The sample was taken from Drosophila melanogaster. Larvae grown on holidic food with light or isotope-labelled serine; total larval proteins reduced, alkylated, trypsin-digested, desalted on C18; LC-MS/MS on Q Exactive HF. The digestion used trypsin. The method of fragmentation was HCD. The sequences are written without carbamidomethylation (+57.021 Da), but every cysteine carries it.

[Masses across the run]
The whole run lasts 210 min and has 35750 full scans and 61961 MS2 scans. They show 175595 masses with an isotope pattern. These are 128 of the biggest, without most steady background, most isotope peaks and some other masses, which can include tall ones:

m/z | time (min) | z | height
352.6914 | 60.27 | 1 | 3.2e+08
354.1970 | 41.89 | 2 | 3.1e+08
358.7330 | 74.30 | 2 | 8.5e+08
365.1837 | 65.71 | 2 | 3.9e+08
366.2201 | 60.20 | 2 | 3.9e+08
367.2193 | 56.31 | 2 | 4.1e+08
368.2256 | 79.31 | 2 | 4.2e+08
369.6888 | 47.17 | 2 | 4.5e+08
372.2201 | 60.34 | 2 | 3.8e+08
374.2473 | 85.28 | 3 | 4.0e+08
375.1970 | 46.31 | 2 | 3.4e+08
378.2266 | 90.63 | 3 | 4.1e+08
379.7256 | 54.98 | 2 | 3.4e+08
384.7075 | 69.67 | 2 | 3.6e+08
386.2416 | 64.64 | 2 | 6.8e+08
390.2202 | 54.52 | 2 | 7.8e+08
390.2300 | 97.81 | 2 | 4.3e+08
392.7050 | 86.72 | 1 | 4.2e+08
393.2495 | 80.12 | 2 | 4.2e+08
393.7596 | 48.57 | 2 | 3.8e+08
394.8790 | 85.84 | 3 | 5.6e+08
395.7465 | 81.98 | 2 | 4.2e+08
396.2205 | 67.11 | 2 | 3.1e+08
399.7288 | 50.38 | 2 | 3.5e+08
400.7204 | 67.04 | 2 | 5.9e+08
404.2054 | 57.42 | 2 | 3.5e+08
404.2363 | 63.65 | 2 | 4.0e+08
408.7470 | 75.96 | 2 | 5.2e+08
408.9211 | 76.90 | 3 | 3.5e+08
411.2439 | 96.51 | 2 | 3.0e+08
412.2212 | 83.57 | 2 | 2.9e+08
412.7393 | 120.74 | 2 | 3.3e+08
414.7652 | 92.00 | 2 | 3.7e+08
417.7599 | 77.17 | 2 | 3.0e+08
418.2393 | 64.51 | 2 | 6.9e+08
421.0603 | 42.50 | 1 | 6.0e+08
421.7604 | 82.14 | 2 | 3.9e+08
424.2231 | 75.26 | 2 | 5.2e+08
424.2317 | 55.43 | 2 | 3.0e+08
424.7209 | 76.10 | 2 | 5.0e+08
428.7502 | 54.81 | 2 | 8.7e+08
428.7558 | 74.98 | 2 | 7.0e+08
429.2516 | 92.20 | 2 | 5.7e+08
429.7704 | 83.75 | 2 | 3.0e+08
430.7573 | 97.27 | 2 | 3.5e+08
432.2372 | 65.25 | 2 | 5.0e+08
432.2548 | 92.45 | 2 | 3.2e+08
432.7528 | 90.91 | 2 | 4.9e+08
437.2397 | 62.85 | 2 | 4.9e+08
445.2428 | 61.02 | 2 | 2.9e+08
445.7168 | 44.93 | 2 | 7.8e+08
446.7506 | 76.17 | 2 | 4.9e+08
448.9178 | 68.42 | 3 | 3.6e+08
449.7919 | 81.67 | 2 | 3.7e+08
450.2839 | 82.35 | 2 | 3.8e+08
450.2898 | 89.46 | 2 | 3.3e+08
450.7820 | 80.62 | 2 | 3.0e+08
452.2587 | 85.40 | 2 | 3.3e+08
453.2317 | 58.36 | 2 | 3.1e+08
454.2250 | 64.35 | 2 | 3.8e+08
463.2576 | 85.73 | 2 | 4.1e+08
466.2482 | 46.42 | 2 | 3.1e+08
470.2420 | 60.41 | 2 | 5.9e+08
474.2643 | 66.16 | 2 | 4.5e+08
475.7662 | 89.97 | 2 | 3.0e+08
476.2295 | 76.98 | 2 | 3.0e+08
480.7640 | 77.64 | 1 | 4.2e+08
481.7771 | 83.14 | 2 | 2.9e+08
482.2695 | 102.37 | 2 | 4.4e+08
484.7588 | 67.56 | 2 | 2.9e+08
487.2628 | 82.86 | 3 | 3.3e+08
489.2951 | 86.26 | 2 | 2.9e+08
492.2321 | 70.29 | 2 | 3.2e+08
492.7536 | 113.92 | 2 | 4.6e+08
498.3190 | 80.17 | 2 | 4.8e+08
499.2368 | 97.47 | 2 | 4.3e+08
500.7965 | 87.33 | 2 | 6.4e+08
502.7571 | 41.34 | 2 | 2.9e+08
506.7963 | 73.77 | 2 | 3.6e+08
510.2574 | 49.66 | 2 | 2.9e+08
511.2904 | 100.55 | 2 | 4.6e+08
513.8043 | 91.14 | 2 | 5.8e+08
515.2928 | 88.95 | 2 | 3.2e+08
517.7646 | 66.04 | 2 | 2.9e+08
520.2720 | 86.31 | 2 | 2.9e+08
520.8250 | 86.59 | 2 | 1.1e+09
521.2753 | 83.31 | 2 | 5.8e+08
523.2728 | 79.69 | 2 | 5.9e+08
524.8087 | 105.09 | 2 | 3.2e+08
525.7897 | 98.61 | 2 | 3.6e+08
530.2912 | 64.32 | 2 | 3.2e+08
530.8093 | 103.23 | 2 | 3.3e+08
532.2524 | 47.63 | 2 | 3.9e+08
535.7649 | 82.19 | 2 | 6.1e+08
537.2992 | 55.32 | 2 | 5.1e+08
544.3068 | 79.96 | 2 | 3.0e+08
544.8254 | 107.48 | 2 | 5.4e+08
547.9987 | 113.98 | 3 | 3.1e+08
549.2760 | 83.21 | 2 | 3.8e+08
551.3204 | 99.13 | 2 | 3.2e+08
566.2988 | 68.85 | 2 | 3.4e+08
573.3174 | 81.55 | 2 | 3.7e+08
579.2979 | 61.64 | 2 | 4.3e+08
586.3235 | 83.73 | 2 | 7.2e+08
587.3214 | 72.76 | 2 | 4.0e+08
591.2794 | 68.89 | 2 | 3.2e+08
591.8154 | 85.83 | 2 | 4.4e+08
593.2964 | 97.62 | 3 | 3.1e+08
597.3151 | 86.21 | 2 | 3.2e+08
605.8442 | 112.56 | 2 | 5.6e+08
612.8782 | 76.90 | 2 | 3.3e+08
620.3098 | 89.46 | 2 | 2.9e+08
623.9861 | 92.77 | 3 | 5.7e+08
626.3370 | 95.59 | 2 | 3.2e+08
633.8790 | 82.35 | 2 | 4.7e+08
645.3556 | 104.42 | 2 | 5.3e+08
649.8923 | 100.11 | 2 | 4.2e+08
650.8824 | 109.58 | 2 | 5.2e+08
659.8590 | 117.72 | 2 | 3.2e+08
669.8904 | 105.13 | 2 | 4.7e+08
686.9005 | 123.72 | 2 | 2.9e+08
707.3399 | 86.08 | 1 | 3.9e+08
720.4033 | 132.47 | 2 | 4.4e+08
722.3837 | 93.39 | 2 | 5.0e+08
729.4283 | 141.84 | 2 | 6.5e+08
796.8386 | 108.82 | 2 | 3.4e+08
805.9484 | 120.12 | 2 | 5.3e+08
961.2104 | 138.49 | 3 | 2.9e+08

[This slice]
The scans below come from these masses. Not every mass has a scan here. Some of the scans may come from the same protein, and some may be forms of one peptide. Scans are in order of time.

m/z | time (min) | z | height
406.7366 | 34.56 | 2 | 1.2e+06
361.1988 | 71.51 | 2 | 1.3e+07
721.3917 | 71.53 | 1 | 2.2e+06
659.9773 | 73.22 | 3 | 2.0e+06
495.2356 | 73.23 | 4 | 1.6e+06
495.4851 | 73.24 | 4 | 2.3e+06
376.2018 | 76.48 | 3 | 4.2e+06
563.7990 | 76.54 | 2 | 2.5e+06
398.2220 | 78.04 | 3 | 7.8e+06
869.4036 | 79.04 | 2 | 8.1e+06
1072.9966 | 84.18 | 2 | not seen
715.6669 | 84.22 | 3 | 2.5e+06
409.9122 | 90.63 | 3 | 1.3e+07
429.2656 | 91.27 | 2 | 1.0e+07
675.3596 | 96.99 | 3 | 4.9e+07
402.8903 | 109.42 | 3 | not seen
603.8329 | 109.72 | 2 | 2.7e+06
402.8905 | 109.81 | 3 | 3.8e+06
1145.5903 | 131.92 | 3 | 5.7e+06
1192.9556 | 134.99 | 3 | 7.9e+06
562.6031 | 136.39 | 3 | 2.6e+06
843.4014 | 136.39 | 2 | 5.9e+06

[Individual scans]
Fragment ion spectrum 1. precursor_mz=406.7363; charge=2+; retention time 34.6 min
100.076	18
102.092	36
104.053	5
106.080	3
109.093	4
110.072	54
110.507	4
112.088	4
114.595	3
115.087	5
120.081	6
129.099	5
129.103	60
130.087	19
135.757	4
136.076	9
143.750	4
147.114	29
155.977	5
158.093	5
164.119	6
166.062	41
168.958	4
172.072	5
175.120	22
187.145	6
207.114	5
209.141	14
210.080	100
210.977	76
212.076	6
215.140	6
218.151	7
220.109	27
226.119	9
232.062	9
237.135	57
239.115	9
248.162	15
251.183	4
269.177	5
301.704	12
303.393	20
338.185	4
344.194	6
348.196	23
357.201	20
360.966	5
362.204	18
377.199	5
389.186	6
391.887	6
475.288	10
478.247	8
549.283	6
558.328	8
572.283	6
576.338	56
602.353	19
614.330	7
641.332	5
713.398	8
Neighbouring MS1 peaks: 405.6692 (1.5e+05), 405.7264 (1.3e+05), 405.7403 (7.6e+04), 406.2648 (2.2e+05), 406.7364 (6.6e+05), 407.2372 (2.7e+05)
Ion assignments: 147.114 y1 +K, 248.162 y2 +T, 362.204 y3 +N, 475.288 y4 +I, 576.338 y5 +T, 713.398 y6 +H, 357.201 y6^2, 237.135 b2 +VH, 338.185 b3 +T, 129.103 y1-H2O, 130.087 y1-NH3, 344.194 y3-H2O, 558.328 y5-H2O, 348.196 y6-H2O^2, 209.141 a2, 110.072 imm. H
Rank 1: VHTINTK
Conf.: 0.99
Protein: LD27581p (Syx13, Q9VU45)

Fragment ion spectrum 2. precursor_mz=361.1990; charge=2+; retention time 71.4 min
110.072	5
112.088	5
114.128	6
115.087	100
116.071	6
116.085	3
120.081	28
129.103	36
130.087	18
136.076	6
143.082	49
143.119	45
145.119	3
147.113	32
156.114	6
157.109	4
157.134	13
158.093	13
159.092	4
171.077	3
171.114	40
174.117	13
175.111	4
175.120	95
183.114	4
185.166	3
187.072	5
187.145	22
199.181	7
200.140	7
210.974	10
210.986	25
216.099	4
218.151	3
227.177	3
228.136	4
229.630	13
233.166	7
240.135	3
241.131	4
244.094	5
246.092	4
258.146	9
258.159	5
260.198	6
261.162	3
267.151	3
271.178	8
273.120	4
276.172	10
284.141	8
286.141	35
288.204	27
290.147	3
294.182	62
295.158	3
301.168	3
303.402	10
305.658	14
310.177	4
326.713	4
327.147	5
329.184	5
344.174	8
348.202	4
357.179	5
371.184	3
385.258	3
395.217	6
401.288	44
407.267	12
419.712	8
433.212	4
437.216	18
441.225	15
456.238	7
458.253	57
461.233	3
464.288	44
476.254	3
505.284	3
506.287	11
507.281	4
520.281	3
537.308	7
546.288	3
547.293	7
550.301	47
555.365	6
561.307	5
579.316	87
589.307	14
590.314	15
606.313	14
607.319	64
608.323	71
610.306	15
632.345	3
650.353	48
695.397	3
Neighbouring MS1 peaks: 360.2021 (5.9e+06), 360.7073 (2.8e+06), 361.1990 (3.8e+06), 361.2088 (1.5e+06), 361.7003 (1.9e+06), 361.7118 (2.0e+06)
Ion assignments: 147.113 y1 +K, 294.182 y2 +F, 407.267 y3 +L, 464.288 y4 +G, 579.316 y5 +D, 650.353 y6 +A, 143.082 b2 +AA, 129.103 y1-H2O, 130.087 y1-NH3, 276.172 y2-H2O, 561.307 y5-H2O, 632.345 y6-H2O, 115.087 a2, 244.094 int ADG, 286.141 int DGL, 357.179 int ADGL, 433.212 int DGLF, 120.081 imm. F
Rank 1: AADGLFK
Conf.: 0.99
Protein: SAM50-like protein CG7639 (CG7639, Q9V784)

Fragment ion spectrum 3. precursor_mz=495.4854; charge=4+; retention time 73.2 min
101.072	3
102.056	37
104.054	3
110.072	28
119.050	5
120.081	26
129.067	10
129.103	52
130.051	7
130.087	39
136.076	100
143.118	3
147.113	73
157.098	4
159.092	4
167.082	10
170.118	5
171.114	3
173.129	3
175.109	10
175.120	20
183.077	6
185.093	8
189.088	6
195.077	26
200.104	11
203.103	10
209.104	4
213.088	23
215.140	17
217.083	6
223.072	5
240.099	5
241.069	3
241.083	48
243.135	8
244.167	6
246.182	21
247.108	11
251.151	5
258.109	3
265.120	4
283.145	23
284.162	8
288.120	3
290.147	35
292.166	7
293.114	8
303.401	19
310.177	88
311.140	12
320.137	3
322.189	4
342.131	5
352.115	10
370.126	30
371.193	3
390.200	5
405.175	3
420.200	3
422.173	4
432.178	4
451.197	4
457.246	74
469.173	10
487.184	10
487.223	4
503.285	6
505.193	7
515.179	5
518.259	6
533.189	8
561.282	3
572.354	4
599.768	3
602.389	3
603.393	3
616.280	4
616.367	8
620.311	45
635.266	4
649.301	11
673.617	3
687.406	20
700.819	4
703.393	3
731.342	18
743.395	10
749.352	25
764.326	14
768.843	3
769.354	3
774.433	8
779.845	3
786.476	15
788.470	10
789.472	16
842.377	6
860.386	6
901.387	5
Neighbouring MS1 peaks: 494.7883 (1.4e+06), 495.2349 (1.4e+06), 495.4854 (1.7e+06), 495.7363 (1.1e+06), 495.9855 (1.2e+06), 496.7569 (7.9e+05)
Ion assignments: 175.120 y1 +R, 290.147 y2 +D, 405.175 y3 +D, 518.259 y4 +L, 649.301 y5 +M, 764.326 y6 +D, 901.387 y7 +H, 451.197 y7^2, 768.843 y12^2, 243.135 b2 +LE, 371.193 b3 +Q, 635.266 y10-NH3^2, 561.282 b5-H2O, 215.140 a2, 101.072 imm. Q, 102.056 imm. E, 104.054 imm. M, 110.072 imm. H
Rank 1: LEQAHLQQEHDMLDDR at M+1
Conf.: 0.90
Protein: LD27581p (Syx13, Q9VU45)

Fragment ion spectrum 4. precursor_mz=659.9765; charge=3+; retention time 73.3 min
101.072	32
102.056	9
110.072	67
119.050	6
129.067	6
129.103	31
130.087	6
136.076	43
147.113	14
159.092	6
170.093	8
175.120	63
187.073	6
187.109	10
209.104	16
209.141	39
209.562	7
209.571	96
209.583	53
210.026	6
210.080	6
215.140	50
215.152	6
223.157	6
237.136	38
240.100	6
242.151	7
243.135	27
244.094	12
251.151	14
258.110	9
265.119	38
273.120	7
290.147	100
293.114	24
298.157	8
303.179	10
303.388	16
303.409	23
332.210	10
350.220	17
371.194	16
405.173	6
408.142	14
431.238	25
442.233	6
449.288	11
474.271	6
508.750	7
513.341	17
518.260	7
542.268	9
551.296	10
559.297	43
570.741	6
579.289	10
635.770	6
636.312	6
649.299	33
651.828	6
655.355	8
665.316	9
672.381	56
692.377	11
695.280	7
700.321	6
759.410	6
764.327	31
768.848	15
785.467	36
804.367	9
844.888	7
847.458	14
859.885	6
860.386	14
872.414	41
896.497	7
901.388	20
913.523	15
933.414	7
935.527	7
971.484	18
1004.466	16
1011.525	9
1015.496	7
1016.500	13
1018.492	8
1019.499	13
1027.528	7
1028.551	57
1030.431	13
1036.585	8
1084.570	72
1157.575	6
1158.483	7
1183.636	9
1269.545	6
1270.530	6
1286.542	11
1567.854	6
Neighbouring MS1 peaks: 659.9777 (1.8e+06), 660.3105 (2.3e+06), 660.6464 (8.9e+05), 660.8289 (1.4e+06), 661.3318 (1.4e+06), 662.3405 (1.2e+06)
Ion assignments: 175.120 y1 +R, 290.147 y2 +D, 405.173 y3 +D, 518.260 y4 +L, 649.299 y5 +M, 764.327 y6 +D, 901.388 y7 +H, 1030.431 y8 +E, 1158.483 y9 +Q, 1286.542 y10 +Q, 700.321 y11^2 +L, 768.848 y12^2 +H, 804.367 y13^2 +A, 243.135 b2 +LE, 371.194 b3 +Q, 442.233 b4 +A, 579.289 b5 +H, 692.377 b6 +L, 665.316 b11^2, 844.888 b14^2 +MLD, 273.120 y2-NH3, 570.741 y9-H2O^2, 859.885 y14-NH3^2, 215.140 a2, 551.296 a5, 101.072 imm. Q, 102.056 imm. E, 110.072 imm. H
Rank 1: LEQAHLQQEHDMLDDR
Conf.: 0.99
Protein: LD27581p (Syx13, Q9VU45)
Probable co-eluting peptide: HVIVPDADEVAR [z=2] - 237.136 b2, 350.220 b3, 449.288 b4, 474.271 y4, 872.414 y8, 971.484 y9, 1084.570 y10, 1183.636 y11

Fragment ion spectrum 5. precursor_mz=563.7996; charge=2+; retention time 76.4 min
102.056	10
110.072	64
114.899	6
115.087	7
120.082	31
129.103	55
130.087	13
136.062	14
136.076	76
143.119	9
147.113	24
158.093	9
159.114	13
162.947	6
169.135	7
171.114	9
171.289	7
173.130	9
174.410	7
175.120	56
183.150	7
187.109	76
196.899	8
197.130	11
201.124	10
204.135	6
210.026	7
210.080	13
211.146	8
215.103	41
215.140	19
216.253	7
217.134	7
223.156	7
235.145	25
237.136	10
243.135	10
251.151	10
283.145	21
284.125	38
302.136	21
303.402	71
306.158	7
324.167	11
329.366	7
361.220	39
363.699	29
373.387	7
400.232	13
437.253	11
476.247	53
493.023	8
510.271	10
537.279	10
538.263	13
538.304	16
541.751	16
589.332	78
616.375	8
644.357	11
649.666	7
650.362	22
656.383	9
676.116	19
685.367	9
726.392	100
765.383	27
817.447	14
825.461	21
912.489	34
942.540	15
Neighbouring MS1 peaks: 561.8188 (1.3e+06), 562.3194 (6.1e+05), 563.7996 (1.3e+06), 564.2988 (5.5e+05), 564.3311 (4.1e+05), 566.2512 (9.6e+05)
Ion assignments: 175.120 y1 +R, 361.220 y3 +VS, 476.247 y4 +D, 589.332 y5 +I, 726.392 y6 +H, 363.699 y6^2, 825.461 y7 +V, 912.489 y8 +S, 215.103 b2 +DV, 302.136 b3 +S, 538.263 b5 +VH, 158.093 y1-NH3, 284.125 b3-H2O, 187.109 a2, 510.271 a5, 223.156 int HI-CO, 237.136 int VH, 251.151 int HI, 306.158 int SVH-H2O, 324.167 int SVH, 437.253 int SVHI, 110.072 imm. H
Rank 1: DVSVHIDVSR
Conf.: 0.99
Protein: SAM50-like protein CG7639 (CG7639, Q9V784)

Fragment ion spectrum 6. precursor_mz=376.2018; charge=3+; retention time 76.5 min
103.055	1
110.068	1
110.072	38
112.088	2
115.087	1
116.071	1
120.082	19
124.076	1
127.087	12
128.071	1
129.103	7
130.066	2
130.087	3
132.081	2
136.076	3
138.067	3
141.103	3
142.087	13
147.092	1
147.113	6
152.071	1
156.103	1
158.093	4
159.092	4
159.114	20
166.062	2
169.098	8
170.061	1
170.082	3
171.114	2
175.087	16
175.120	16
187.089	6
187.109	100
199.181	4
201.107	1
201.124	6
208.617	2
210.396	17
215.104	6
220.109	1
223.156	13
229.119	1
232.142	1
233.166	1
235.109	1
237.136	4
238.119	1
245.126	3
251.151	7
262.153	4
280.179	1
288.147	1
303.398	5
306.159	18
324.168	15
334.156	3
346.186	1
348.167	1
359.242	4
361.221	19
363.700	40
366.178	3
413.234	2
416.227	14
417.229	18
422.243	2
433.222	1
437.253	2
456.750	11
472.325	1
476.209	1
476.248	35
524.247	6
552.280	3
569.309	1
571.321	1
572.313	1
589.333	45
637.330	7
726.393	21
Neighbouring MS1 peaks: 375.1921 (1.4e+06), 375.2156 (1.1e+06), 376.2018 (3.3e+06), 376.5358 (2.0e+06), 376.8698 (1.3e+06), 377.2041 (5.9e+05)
Same neutral mass as scan 5, at another charge and at about the same time. The peaks in common include that scan's b2, y1, y3, y4, y5, y6 and y6^2.
Ion assignments: 175.120 y1 +R, 262.153 y2 +S, 361.221 y3 +V, 476.248 y4 +D, 589.333 y5 +I, 726.393 y6 +H, 363.700 y6^2, 413.234 y7^2 +V, 456.750 y8^2 +S, 215.104 b2 +DV, 433.222 b8^2, 158.093 y1-NH3, 245.126 y2-NH3, 571.321 y5-H2O, 187.109 a2, 201.124 int ID-CO, 223.156 int HI-CO, 229.119 int ID, 237.136 int VH, 251.151 int HI, 306.159 int SVH-H2O, 324.168 int SVH, 366.178 int HID, 437.253 int SVHI, 110.072 imm. H, 112.088 imm. R-NH3
Rank 1: DVSVHIDVSR
Conf.: 0.99
Protein: SAM50-like protein CG7639 (CG7639, Q9V784)

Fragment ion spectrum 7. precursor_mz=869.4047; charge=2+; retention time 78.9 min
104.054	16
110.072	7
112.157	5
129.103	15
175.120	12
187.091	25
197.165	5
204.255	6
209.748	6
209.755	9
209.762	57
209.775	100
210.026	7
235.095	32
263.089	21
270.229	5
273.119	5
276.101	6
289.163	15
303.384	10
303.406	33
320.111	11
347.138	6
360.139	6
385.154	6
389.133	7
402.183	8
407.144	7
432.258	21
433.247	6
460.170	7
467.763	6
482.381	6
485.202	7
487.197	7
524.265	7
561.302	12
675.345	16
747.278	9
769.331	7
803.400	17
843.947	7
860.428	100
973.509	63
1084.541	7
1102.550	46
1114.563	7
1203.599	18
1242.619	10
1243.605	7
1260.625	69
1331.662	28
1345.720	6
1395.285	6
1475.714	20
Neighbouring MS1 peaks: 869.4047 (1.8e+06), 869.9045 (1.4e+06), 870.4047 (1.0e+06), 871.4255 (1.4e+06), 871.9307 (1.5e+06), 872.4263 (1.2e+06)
Ion assignments: 175.120 y1 +R, 432.258 y4 +GSL, 561.302 y5 +E, 675.345 y6 +N, 803.400 y7 +Q, 860.428 y8 +G, 973.509 y9 +I, 1102.550 y10 +E, 1203.599 y11 +T, 1260.625 y12 +G, 1331.662 y13 +A, 1475.714 y15 +GS, 263.089 b2 +MM, 320.111 b3 +G, 407.144 b4 +S, 1084.541 y10-H2O, 1242.619 y12-H2O, 1243.605 y12-NH3, 389.133 b4-H2O, 460.170 b5-H2O, 747.278 b8-H2O, 235.095 a2, 273.119 int GSAG, 276.101 int MGS, 347.138 int MGSA, 104.054 imm. M
Rank 1: MMGSAGTEIGQNEGSLR
Conf.: 0.99
Protein: SAM50-like protein CG7639 (CG7639, Q9V784)

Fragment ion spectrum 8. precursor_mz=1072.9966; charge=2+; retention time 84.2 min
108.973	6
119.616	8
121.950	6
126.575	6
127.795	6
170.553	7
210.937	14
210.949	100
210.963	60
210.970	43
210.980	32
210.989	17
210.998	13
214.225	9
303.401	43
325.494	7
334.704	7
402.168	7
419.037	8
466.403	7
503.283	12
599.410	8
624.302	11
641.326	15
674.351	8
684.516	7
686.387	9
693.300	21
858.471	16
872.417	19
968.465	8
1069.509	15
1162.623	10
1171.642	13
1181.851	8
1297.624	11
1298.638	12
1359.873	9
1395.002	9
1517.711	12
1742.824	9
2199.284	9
Ion assignments: 693.300 y6, 968.465 y8 +FK, 1069.509 y9 +T, 1297.624 y11 +EV, 1517.711 y13 +GY, 1742.824 y15 +PQ, 402.168 b5, 1298.638 y11 13C
Rank 1: GADASPQGYEVTFKGNEMSR at M+1
Conf.: 0.90
Protein: SAM50-like protein CG7639 (CG7639, Q9V784)

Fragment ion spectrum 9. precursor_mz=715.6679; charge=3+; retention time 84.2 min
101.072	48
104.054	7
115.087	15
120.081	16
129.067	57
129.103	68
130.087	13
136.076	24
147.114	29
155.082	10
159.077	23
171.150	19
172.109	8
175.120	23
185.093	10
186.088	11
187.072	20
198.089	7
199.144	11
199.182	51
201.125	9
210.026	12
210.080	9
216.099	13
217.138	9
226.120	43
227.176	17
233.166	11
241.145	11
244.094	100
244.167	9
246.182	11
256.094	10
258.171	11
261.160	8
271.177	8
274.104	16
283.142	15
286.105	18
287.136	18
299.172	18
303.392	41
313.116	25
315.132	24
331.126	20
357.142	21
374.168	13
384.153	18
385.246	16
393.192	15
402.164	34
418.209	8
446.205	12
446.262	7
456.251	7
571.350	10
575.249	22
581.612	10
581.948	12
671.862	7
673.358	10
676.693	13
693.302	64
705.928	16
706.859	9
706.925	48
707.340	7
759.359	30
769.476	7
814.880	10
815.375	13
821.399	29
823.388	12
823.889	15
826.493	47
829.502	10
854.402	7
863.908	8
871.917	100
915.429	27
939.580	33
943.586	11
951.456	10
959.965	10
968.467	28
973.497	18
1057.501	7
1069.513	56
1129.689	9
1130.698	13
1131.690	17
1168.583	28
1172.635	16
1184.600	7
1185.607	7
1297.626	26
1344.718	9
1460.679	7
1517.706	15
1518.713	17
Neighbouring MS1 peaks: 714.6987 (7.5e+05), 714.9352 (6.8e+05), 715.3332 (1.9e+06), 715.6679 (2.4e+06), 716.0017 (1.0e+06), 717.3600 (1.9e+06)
Ion assignments: 175.120 y1 +R, 393.192 y3 +MS, 693.302 y6 +GNE, 821.399 y7 +K, 968.467 y8 +F, 1069.513 y9 +T, 1168.583 y10 +V, 1297.626 y11 +E, 1460.679 y12 +Y, 1517.706 y13 +G, 759.359 y13^2, 823.388 y14^2 +Q, 871.917 y15^2 +P, 915.429 y16^2 +S, 129.067 b2 +GA, 244.094 b3 +D, 315.132 b4 +A, 402.164 b5 +S, 814.880 y14-NH3^2, 384.153 b5-H2O, 101.072 a2, 216.099 a3, 287.136 a4, 374.168 a5, 159.077 int AS, 185.093 int SP, 186.088 int QG, 187.072 int AD, 201.125 int VT, 226.120 int PQ, 256.094 int DAS-H2O, 274.104 int DAS, 283.142 int PQG, 446.205 int PQGY, 575.249 int PQGYE, 104.054 imm. M, 120.081 imm. F, 136.076 imm. Y, 815.375 y14-NH3^2 13C, 823.889 y14^2 13C, 1518.713 y13 13C
Rank 1: GADASPQGYEVTFKGNEMSR at M+1
Conf.: 0.99
Protein: SAM50-like protein CG7639 (CG7639, Q9V784)

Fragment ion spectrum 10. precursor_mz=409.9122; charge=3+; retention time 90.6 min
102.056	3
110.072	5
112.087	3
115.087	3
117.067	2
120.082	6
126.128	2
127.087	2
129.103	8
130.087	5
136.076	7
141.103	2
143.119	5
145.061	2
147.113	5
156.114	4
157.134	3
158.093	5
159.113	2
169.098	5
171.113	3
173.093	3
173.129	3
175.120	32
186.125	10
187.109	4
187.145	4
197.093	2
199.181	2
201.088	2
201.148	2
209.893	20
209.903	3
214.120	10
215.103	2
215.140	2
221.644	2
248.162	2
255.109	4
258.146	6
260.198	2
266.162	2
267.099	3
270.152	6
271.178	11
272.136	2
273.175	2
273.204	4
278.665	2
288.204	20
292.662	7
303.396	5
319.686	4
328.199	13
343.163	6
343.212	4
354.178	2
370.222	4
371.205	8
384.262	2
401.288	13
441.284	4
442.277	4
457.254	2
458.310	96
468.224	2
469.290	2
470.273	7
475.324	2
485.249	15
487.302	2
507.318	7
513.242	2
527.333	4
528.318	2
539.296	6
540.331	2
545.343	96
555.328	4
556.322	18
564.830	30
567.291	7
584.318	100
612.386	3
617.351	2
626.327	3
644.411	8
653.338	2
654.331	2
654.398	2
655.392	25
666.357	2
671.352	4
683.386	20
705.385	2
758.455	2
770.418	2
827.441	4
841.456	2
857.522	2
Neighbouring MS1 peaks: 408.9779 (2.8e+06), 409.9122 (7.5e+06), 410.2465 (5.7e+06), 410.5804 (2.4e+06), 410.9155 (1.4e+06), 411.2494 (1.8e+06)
Ion assignments: 175.120 y1 +R, 288.204 y2 +L, 401.288 y3 +L, 201.148 y3^2, 458.310 y4 +G, 545.343 y5 +S, 273.175 y5^2, 644.411 y6 +V, 758.455 y7 +N, 857.522 y8 +V, 507.318 y9^2 +R, 564.830 y10^2 +D, 215.103 b2 +VD, 371.205 b3 +R, 470.273 b4 +V, 584.318 b5 +N, 292.662 b5^2, 683.386 b6 +V, 770.418 b7 +S, 827.441 b8 +G, 158.093 y1-NH3, 271.178 y2-NH3, 384.262 y3-NH3, 441.284 y4-NH3, 527.333 y5-H2O, 528.318 y5-NH3, 556.322 y10-NH3^2, 197.093 b2-H2O, 354.178 b3-NH3, 567.291 b5-NH3, 666.357 b6-NH3, 187.109 a2, 343.212 a3, 442.277 a4, 655.392 a6, 117.067 int SG-CO, 143.119 int GL-CO, 145.061 int SG, 171.113 int GL, 186.125 int VN-CO, 214.120 int VN, 258.146 int SGL, 272.136 int DR, 370.222 int RVN, 469.290 int RVNV, 485.249 int DRVN, 112.087 imm. R-NH3
Rank 1: VDRVNVSGLLR
Conf.: 0.99
Protein: SAM50-like protein CG7639 (CG7639, Q9V784)

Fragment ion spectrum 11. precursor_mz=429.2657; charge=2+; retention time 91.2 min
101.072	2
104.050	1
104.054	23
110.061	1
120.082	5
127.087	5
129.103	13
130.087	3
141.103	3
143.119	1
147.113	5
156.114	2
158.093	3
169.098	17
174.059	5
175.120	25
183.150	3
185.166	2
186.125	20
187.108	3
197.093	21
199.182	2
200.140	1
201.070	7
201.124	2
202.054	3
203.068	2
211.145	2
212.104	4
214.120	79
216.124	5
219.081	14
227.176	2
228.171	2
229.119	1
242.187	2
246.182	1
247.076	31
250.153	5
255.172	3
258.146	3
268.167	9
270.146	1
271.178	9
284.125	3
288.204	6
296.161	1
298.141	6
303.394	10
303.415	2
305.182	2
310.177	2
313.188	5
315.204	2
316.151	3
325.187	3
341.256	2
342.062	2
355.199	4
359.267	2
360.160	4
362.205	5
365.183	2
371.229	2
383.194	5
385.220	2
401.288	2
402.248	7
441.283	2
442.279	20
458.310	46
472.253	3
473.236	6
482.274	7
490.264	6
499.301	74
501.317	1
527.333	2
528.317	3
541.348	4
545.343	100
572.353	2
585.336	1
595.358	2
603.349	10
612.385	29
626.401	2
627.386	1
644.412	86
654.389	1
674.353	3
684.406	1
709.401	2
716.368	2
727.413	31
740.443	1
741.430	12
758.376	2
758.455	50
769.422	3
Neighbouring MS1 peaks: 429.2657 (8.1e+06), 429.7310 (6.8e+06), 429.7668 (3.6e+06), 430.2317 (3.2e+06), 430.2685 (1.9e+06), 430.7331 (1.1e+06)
Against scan 10, the neutral mass is about 370.20 Da lighter. The peaks in common include that scan's y1, y2, y3, y4, y5, y6 and y7. Shifted by that mass: that scan's b5 to 214.120 (b2 here), b6 to 313.188 (b3 here).
Ion assignments: 175.120 y1 +R, 288.204 y2 +L, 401.288 y3 +L, 458.310 y4 +G, 545.343 y5 +S, 644.412 y6 +V, 758.455 y7 +N, 214.120 b2 +VN, 313.188 b3 +V, 158.093 y1-NH3, 271.178 y2-NH3, 441.283 y4-NH3, 527.333 y5-H2O, 528.317 y5-NH3, 626.401 y6-H2O, 627.386 y6-NH3, 740.443 y7-H2O, 741.430 y7-NH3, 197.093 b2-NH3, 296.161 b3-NH3, 383.194 b4-NH3, 186.125 a2, 169.098 int VS-H2O, 187.108 int VS, 199.182 int LL-CO, 227.176 int LL, 258.146 int SGL, 371.229 int SGLL
Rank 1: VNVSGLLR
Conf.: 0.99
Protein: SAM50-like protein CG7639 (CG7639, Q9V784)
Probable co-eluting peptide: MDLPNLR [z=2] - 247.076 b2, 360.160 b3, 402.248 y3, 499.301 y4, 612.385 y5, 727.413 y6

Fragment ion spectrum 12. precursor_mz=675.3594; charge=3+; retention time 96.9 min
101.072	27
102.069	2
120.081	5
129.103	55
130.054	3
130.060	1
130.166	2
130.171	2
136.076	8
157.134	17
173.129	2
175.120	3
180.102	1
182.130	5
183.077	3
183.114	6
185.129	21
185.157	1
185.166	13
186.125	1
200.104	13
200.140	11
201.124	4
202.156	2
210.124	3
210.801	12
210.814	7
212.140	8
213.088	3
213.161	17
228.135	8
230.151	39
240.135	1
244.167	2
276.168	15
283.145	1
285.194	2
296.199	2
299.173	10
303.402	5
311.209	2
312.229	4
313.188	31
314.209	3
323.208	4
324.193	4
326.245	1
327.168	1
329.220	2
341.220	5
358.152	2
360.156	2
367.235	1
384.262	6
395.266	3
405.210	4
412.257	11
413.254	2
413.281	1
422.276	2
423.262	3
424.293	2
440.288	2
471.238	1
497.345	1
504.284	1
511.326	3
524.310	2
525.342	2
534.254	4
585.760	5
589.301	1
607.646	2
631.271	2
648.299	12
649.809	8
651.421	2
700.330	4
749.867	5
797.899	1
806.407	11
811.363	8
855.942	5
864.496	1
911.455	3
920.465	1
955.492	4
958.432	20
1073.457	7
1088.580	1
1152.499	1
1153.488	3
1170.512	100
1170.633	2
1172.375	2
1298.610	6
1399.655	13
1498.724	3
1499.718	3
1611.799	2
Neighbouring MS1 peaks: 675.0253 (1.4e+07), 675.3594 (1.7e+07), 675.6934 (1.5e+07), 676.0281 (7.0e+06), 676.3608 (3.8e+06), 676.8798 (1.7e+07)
Ion assignments: 175.120 y1 +R, 276.168 y2 +T, 405.210 y3 +E, 534.254 y4 +E, 648.299 y5 +N, 811.363 y6 +Y, 958.432 y7 +F, 1073.457 y8 +D, 1170.512 y9 +P, 585.760 y9^2, 1298.610 y10 +K, 649.809 y10^2, 1399.655 y11 +T, 700.330 y11^2, 1498.724 y12 +V, 749.867 y12^2, 1611.799 y13 +L, 806.407 y13^2, 855.942 y14^2 +V, 955.492 y16^2 +AQ, 185.129 b2 +IA, 313.188 b3 +Q, 412.257 b4 +V, 525.342 b5 +L, 631.271 y5-NH3, 1152.499 y9-H2O, 1153.488 y9-NH3, 797.899 y13-NH3^2, 911.455 y15-NH3^2, 157.134 a2, 285.194 a3, 384.262 a4, 497.345 a5, 173.129 int VT-CO, 183.114 int VT-H2O, 185.166 int VL-CO, 200.104 int AQ, 200.140 int QV-CO, 201.124 int VT, 202.156 int TK-CO, 212.140 int TK-H2O, 213.088 int PD, 213.161 int VL, 228.135 int QV, 230.151 int TK, 296.199 int LVT-H2O, 299.173 int AQV, 311.209 int VTK-H2O, 312.229 int VLV, 314.209 int LVT, 329.220 int VTK, 341.220 int QVL, 360.156 int PDF, 413.281 int VLVT, 440.288 int QVLV, 101.072 imm. Q, 120.081 imm. F, 136.076 imm. Y, 1499.718 y12 13C
Rank 1: IAQVLVTKPDFYNEETR at M+1
Conf.: 0.90
Protein: Delta-1-pyrroline-5-carboxylate synthase (P5CS, Q9VNW6)

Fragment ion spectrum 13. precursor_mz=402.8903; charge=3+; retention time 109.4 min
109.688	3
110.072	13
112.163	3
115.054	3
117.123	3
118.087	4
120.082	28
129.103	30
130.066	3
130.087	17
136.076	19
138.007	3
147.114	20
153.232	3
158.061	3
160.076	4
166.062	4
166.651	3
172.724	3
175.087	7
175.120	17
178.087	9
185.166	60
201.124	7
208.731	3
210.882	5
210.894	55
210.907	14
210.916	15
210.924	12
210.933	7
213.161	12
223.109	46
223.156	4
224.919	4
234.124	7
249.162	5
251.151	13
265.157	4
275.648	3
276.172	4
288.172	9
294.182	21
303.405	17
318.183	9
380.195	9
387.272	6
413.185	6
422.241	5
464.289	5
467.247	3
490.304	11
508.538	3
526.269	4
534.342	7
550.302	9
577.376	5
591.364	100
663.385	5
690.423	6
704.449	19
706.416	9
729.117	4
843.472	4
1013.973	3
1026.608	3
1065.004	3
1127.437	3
Ion assignments: 147.114 y1 +K, 294.182 y2 +F, 464.289 y4 +GI, 577.376 y5 +L, 706.416 y6 +E, 843.472 y7 +H, 422.241 y7^2, 129.103 y1-H2O, 130.087 y1-NH3, 276.172 y2-H2O, 223.109 a2, 318.183 int GIF, 380.195 int LHE, 110.072 imm. H, 120.082 imm. F, 136.076 imm. Y
Rank 1: SYLHELGIFK
Conf.: 0.99
Protein: SAM50-like protein CG7639 (CG7639, Q9V784)

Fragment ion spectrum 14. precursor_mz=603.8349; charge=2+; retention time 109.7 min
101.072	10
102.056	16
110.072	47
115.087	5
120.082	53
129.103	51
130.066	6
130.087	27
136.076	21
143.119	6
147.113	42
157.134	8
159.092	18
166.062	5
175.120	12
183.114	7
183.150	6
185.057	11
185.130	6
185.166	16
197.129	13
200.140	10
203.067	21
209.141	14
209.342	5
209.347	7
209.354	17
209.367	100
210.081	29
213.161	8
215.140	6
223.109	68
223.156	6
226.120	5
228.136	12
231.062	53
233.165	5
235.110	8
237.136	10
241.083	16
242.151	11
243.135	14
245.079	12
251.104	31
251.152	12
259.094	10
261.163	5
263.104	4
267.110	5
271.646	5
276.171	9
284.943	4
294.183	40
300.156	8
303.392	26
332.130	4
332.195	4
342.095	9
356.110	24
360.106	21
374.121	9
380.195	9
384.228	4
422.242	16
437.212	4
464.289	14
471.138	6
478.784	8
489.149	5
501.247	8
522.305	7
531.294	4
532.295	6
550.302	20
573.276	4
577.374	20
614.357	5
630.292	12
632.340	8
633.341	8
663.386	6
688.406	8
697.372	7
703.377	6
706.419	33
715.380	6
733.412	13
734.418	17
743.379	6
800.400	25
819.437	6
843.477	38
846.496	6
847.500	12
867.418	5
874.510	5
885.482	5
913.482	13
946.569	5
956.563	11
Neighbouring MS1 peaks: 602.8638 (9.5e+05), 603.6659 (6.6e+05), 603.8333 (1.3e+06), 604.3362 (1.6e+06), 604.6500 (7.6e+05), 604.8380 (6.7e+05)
The same neutral mass as scan 13, at another charge and at about the same time. The peaks in common include scan 13's y1, y2, y4, y5, y6, y7 and y7^2.
Ion assignments: 147.113 y1 +K, 294.183 y2 +F, 464.289 y4 +GI, 577.374 y5 +L, 706.419 y6 +E, 843.477 y7 +H, 422.242 y7^2, 956.563 y8 +L, 478.784 y8^2, 251.104 b2 +SY, 501.247 b4 +LH, 630.292 b5 +E, 743.379 b6 +L, 800.400 b7 +G, 913.482 b8 +I, 129.103 y1-H2O, 130.087 y1-NH3, 276.171 y2-H2O, 688.406 y6-H2O, 223.109 a2, 715.380 a6, 885.482 a8, 300.156 int ELG, 380.195 int LHE, 102.056 imm. E, 110.072 imm. H, 120.082 imm. F, 136.076 imm. Y
Rank 1: SYLHELGIFK
Conf.: 0.99
Protein: SAM50-like protein CG7639 (CG7639, Q9V784)

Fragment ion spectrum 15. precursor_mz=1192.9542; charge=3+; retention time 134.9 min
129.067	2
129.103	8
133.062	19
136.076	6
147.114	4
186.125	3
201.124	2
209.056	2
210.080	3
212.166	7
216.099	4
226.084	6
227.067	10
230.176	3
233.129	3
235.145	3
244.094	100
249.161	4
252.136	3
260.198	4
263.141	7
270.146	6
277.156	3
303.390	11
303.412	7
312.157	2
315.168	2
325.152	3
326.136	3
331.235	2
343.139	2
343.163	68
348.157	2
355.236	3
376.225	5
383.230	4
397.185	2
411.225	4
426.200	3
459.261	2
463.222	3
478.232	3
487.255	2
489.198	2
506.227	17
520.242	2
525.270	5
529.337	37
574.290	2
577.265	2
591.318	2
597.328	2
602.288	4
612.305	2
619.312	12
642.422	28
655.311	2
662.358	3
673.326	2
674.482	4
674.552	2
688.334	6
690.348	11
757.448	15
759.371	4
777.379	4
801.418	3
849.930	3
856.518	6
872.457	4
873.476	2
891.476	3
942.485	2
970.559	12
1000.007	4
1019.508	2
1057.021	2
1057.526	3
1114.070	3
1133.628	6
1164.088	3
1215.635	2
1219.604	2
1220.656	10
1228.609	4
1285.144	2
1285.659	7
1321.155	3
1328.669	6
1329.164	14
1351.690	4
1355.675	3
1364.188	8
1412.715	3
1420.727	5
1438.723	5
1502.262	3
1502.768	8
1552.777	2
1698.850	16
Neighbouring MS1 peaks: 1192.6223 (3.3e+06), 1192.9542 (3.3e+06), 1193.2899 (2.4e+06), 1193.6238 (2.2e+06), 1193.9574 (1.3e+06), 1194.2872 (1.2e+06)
Ion assignments: none made
Rank 1: unknown

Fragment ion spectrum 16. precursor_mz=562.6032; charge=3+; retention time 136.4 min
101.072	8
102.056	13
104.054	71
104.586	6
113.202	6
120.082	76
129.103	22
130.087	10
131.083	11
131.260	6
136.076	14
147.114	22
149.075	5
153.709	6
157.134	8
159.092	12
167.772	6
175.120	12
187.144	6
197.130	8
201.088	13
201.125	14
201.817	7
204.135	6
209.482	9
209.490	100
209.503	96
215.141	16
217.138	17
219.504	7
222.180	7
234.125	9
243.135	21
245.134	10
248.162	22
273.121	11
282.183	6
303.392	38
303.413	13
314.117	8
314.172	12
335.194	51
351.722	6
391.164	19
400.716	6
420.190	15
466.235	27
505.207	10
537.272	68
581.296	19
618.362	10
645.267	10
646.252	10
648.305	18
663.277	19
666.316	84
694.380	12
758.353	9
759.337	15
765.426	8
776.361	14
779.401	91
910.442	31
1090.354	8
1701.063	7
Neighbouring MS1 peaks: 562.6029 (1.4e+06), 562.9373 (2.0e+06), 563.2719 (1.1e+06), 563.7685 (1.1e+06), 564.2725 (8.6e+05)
Ion assignments: 147.114 y1 +K, 248.162 y2 +T, 335.194 y3 +S, 466.235 y4 +M, 537.272 y5 +A, 666.316 y6 +E, 779.401 y7 +L, 910.442 y8 +M, 273.121 b3 +ASN, 420.190 b4 +F, 663.277 b6 +QD, 776.361 b7 +L, 129.103 y1-H2O, 130.087 y1-NH3, 648.305 y6-H2O, 645.267 b6-H2O, 646.252 b6-NH3, 758.353 b7-H2O, 759.337 b7-NH3, 131.083 a2, 201.088 int EA, 215.141 int LE-CO, 217.138 int LM-CO, 243.135 int LE, 245.134 int LM, 314.172 int LEA, 391.164 int FQD, 505.207 int NFQD, 101.072 imm. Q, 102.056 imm. E, 104.054 imm. M, 120.082 imm. F
Rank 1: ASNFQDLMLEAMSTK
Conf.: 0.99
Protein: SAM50-like protein CG7639 (CG7639, Q9V784)

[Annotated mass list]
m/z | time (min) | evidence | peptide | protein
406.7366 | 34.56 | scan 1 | VHTINTK | Syx13
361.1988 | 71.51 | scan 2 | AADGLFK | CG7639
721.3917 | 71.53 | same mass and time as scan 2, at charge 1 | AADGLFK | CG7639
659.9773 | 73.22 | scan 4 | LEQAHLQQEHDMLDDR | Syx13
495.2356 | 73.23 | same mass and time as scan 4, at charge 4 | LEQAHLQQEHDMLDDR | Syx13
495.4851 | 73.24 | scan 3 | LEQAHLQQEHDMLDDR at M+1 | Syx13
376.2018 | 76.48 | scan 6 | DVSVHIDVSR | CG7639
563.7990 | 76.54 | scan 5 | DVSVHIDVSR | CG7639
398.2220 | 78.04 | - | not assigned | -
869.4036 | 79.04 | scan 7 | MMGSAGTEIGQNEGSLR | CG7639
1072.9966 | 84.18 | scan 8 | GADASPQGYEVTFKGNEMSR at M+1 | CG7639
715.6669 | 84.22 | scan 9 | GADASPQGYEVTFKGNEMSR at M+1 | CG7639
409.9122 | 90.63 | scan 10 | VDRVNVSGLLR | CG7639
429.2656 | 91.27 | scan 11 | VNVSGLLR | CG7639
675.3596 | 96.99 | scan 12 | IAQVLVTKPDFYNEETR at M+1 | P5CS
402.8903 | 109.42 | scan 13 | SYLHELGIFK | CG7639
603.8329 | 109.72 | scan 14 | SYLHELGIFK | CG7639
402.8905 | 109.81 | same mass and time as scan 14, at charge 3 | SYLHELGIFK | CG7639
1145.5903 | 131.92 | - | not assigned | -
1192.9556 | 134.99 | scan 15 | not assigned | -
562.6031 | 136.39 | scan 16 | ASNFQDLMLEAMSTK | CG7639
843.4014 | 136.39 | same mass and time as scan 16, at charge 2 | ASNFQDLMLEAMSTK | CG7639

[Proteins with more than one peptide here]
- Scans 1, 3 and 4: 2 peptides of LD27581p (Syx13, Q9VU45). These scans cover residues 88-94 and 178-193 of its 284 residues.
- Scans 2, 5, 6, 7, 8, 9, 10, 11, 13, 14 and 16: 8 peptides of SAM50-like protein CG7639 (CG7639, Q9V784). These scans cover residues 25-35 and 44-122 of its 443 residues.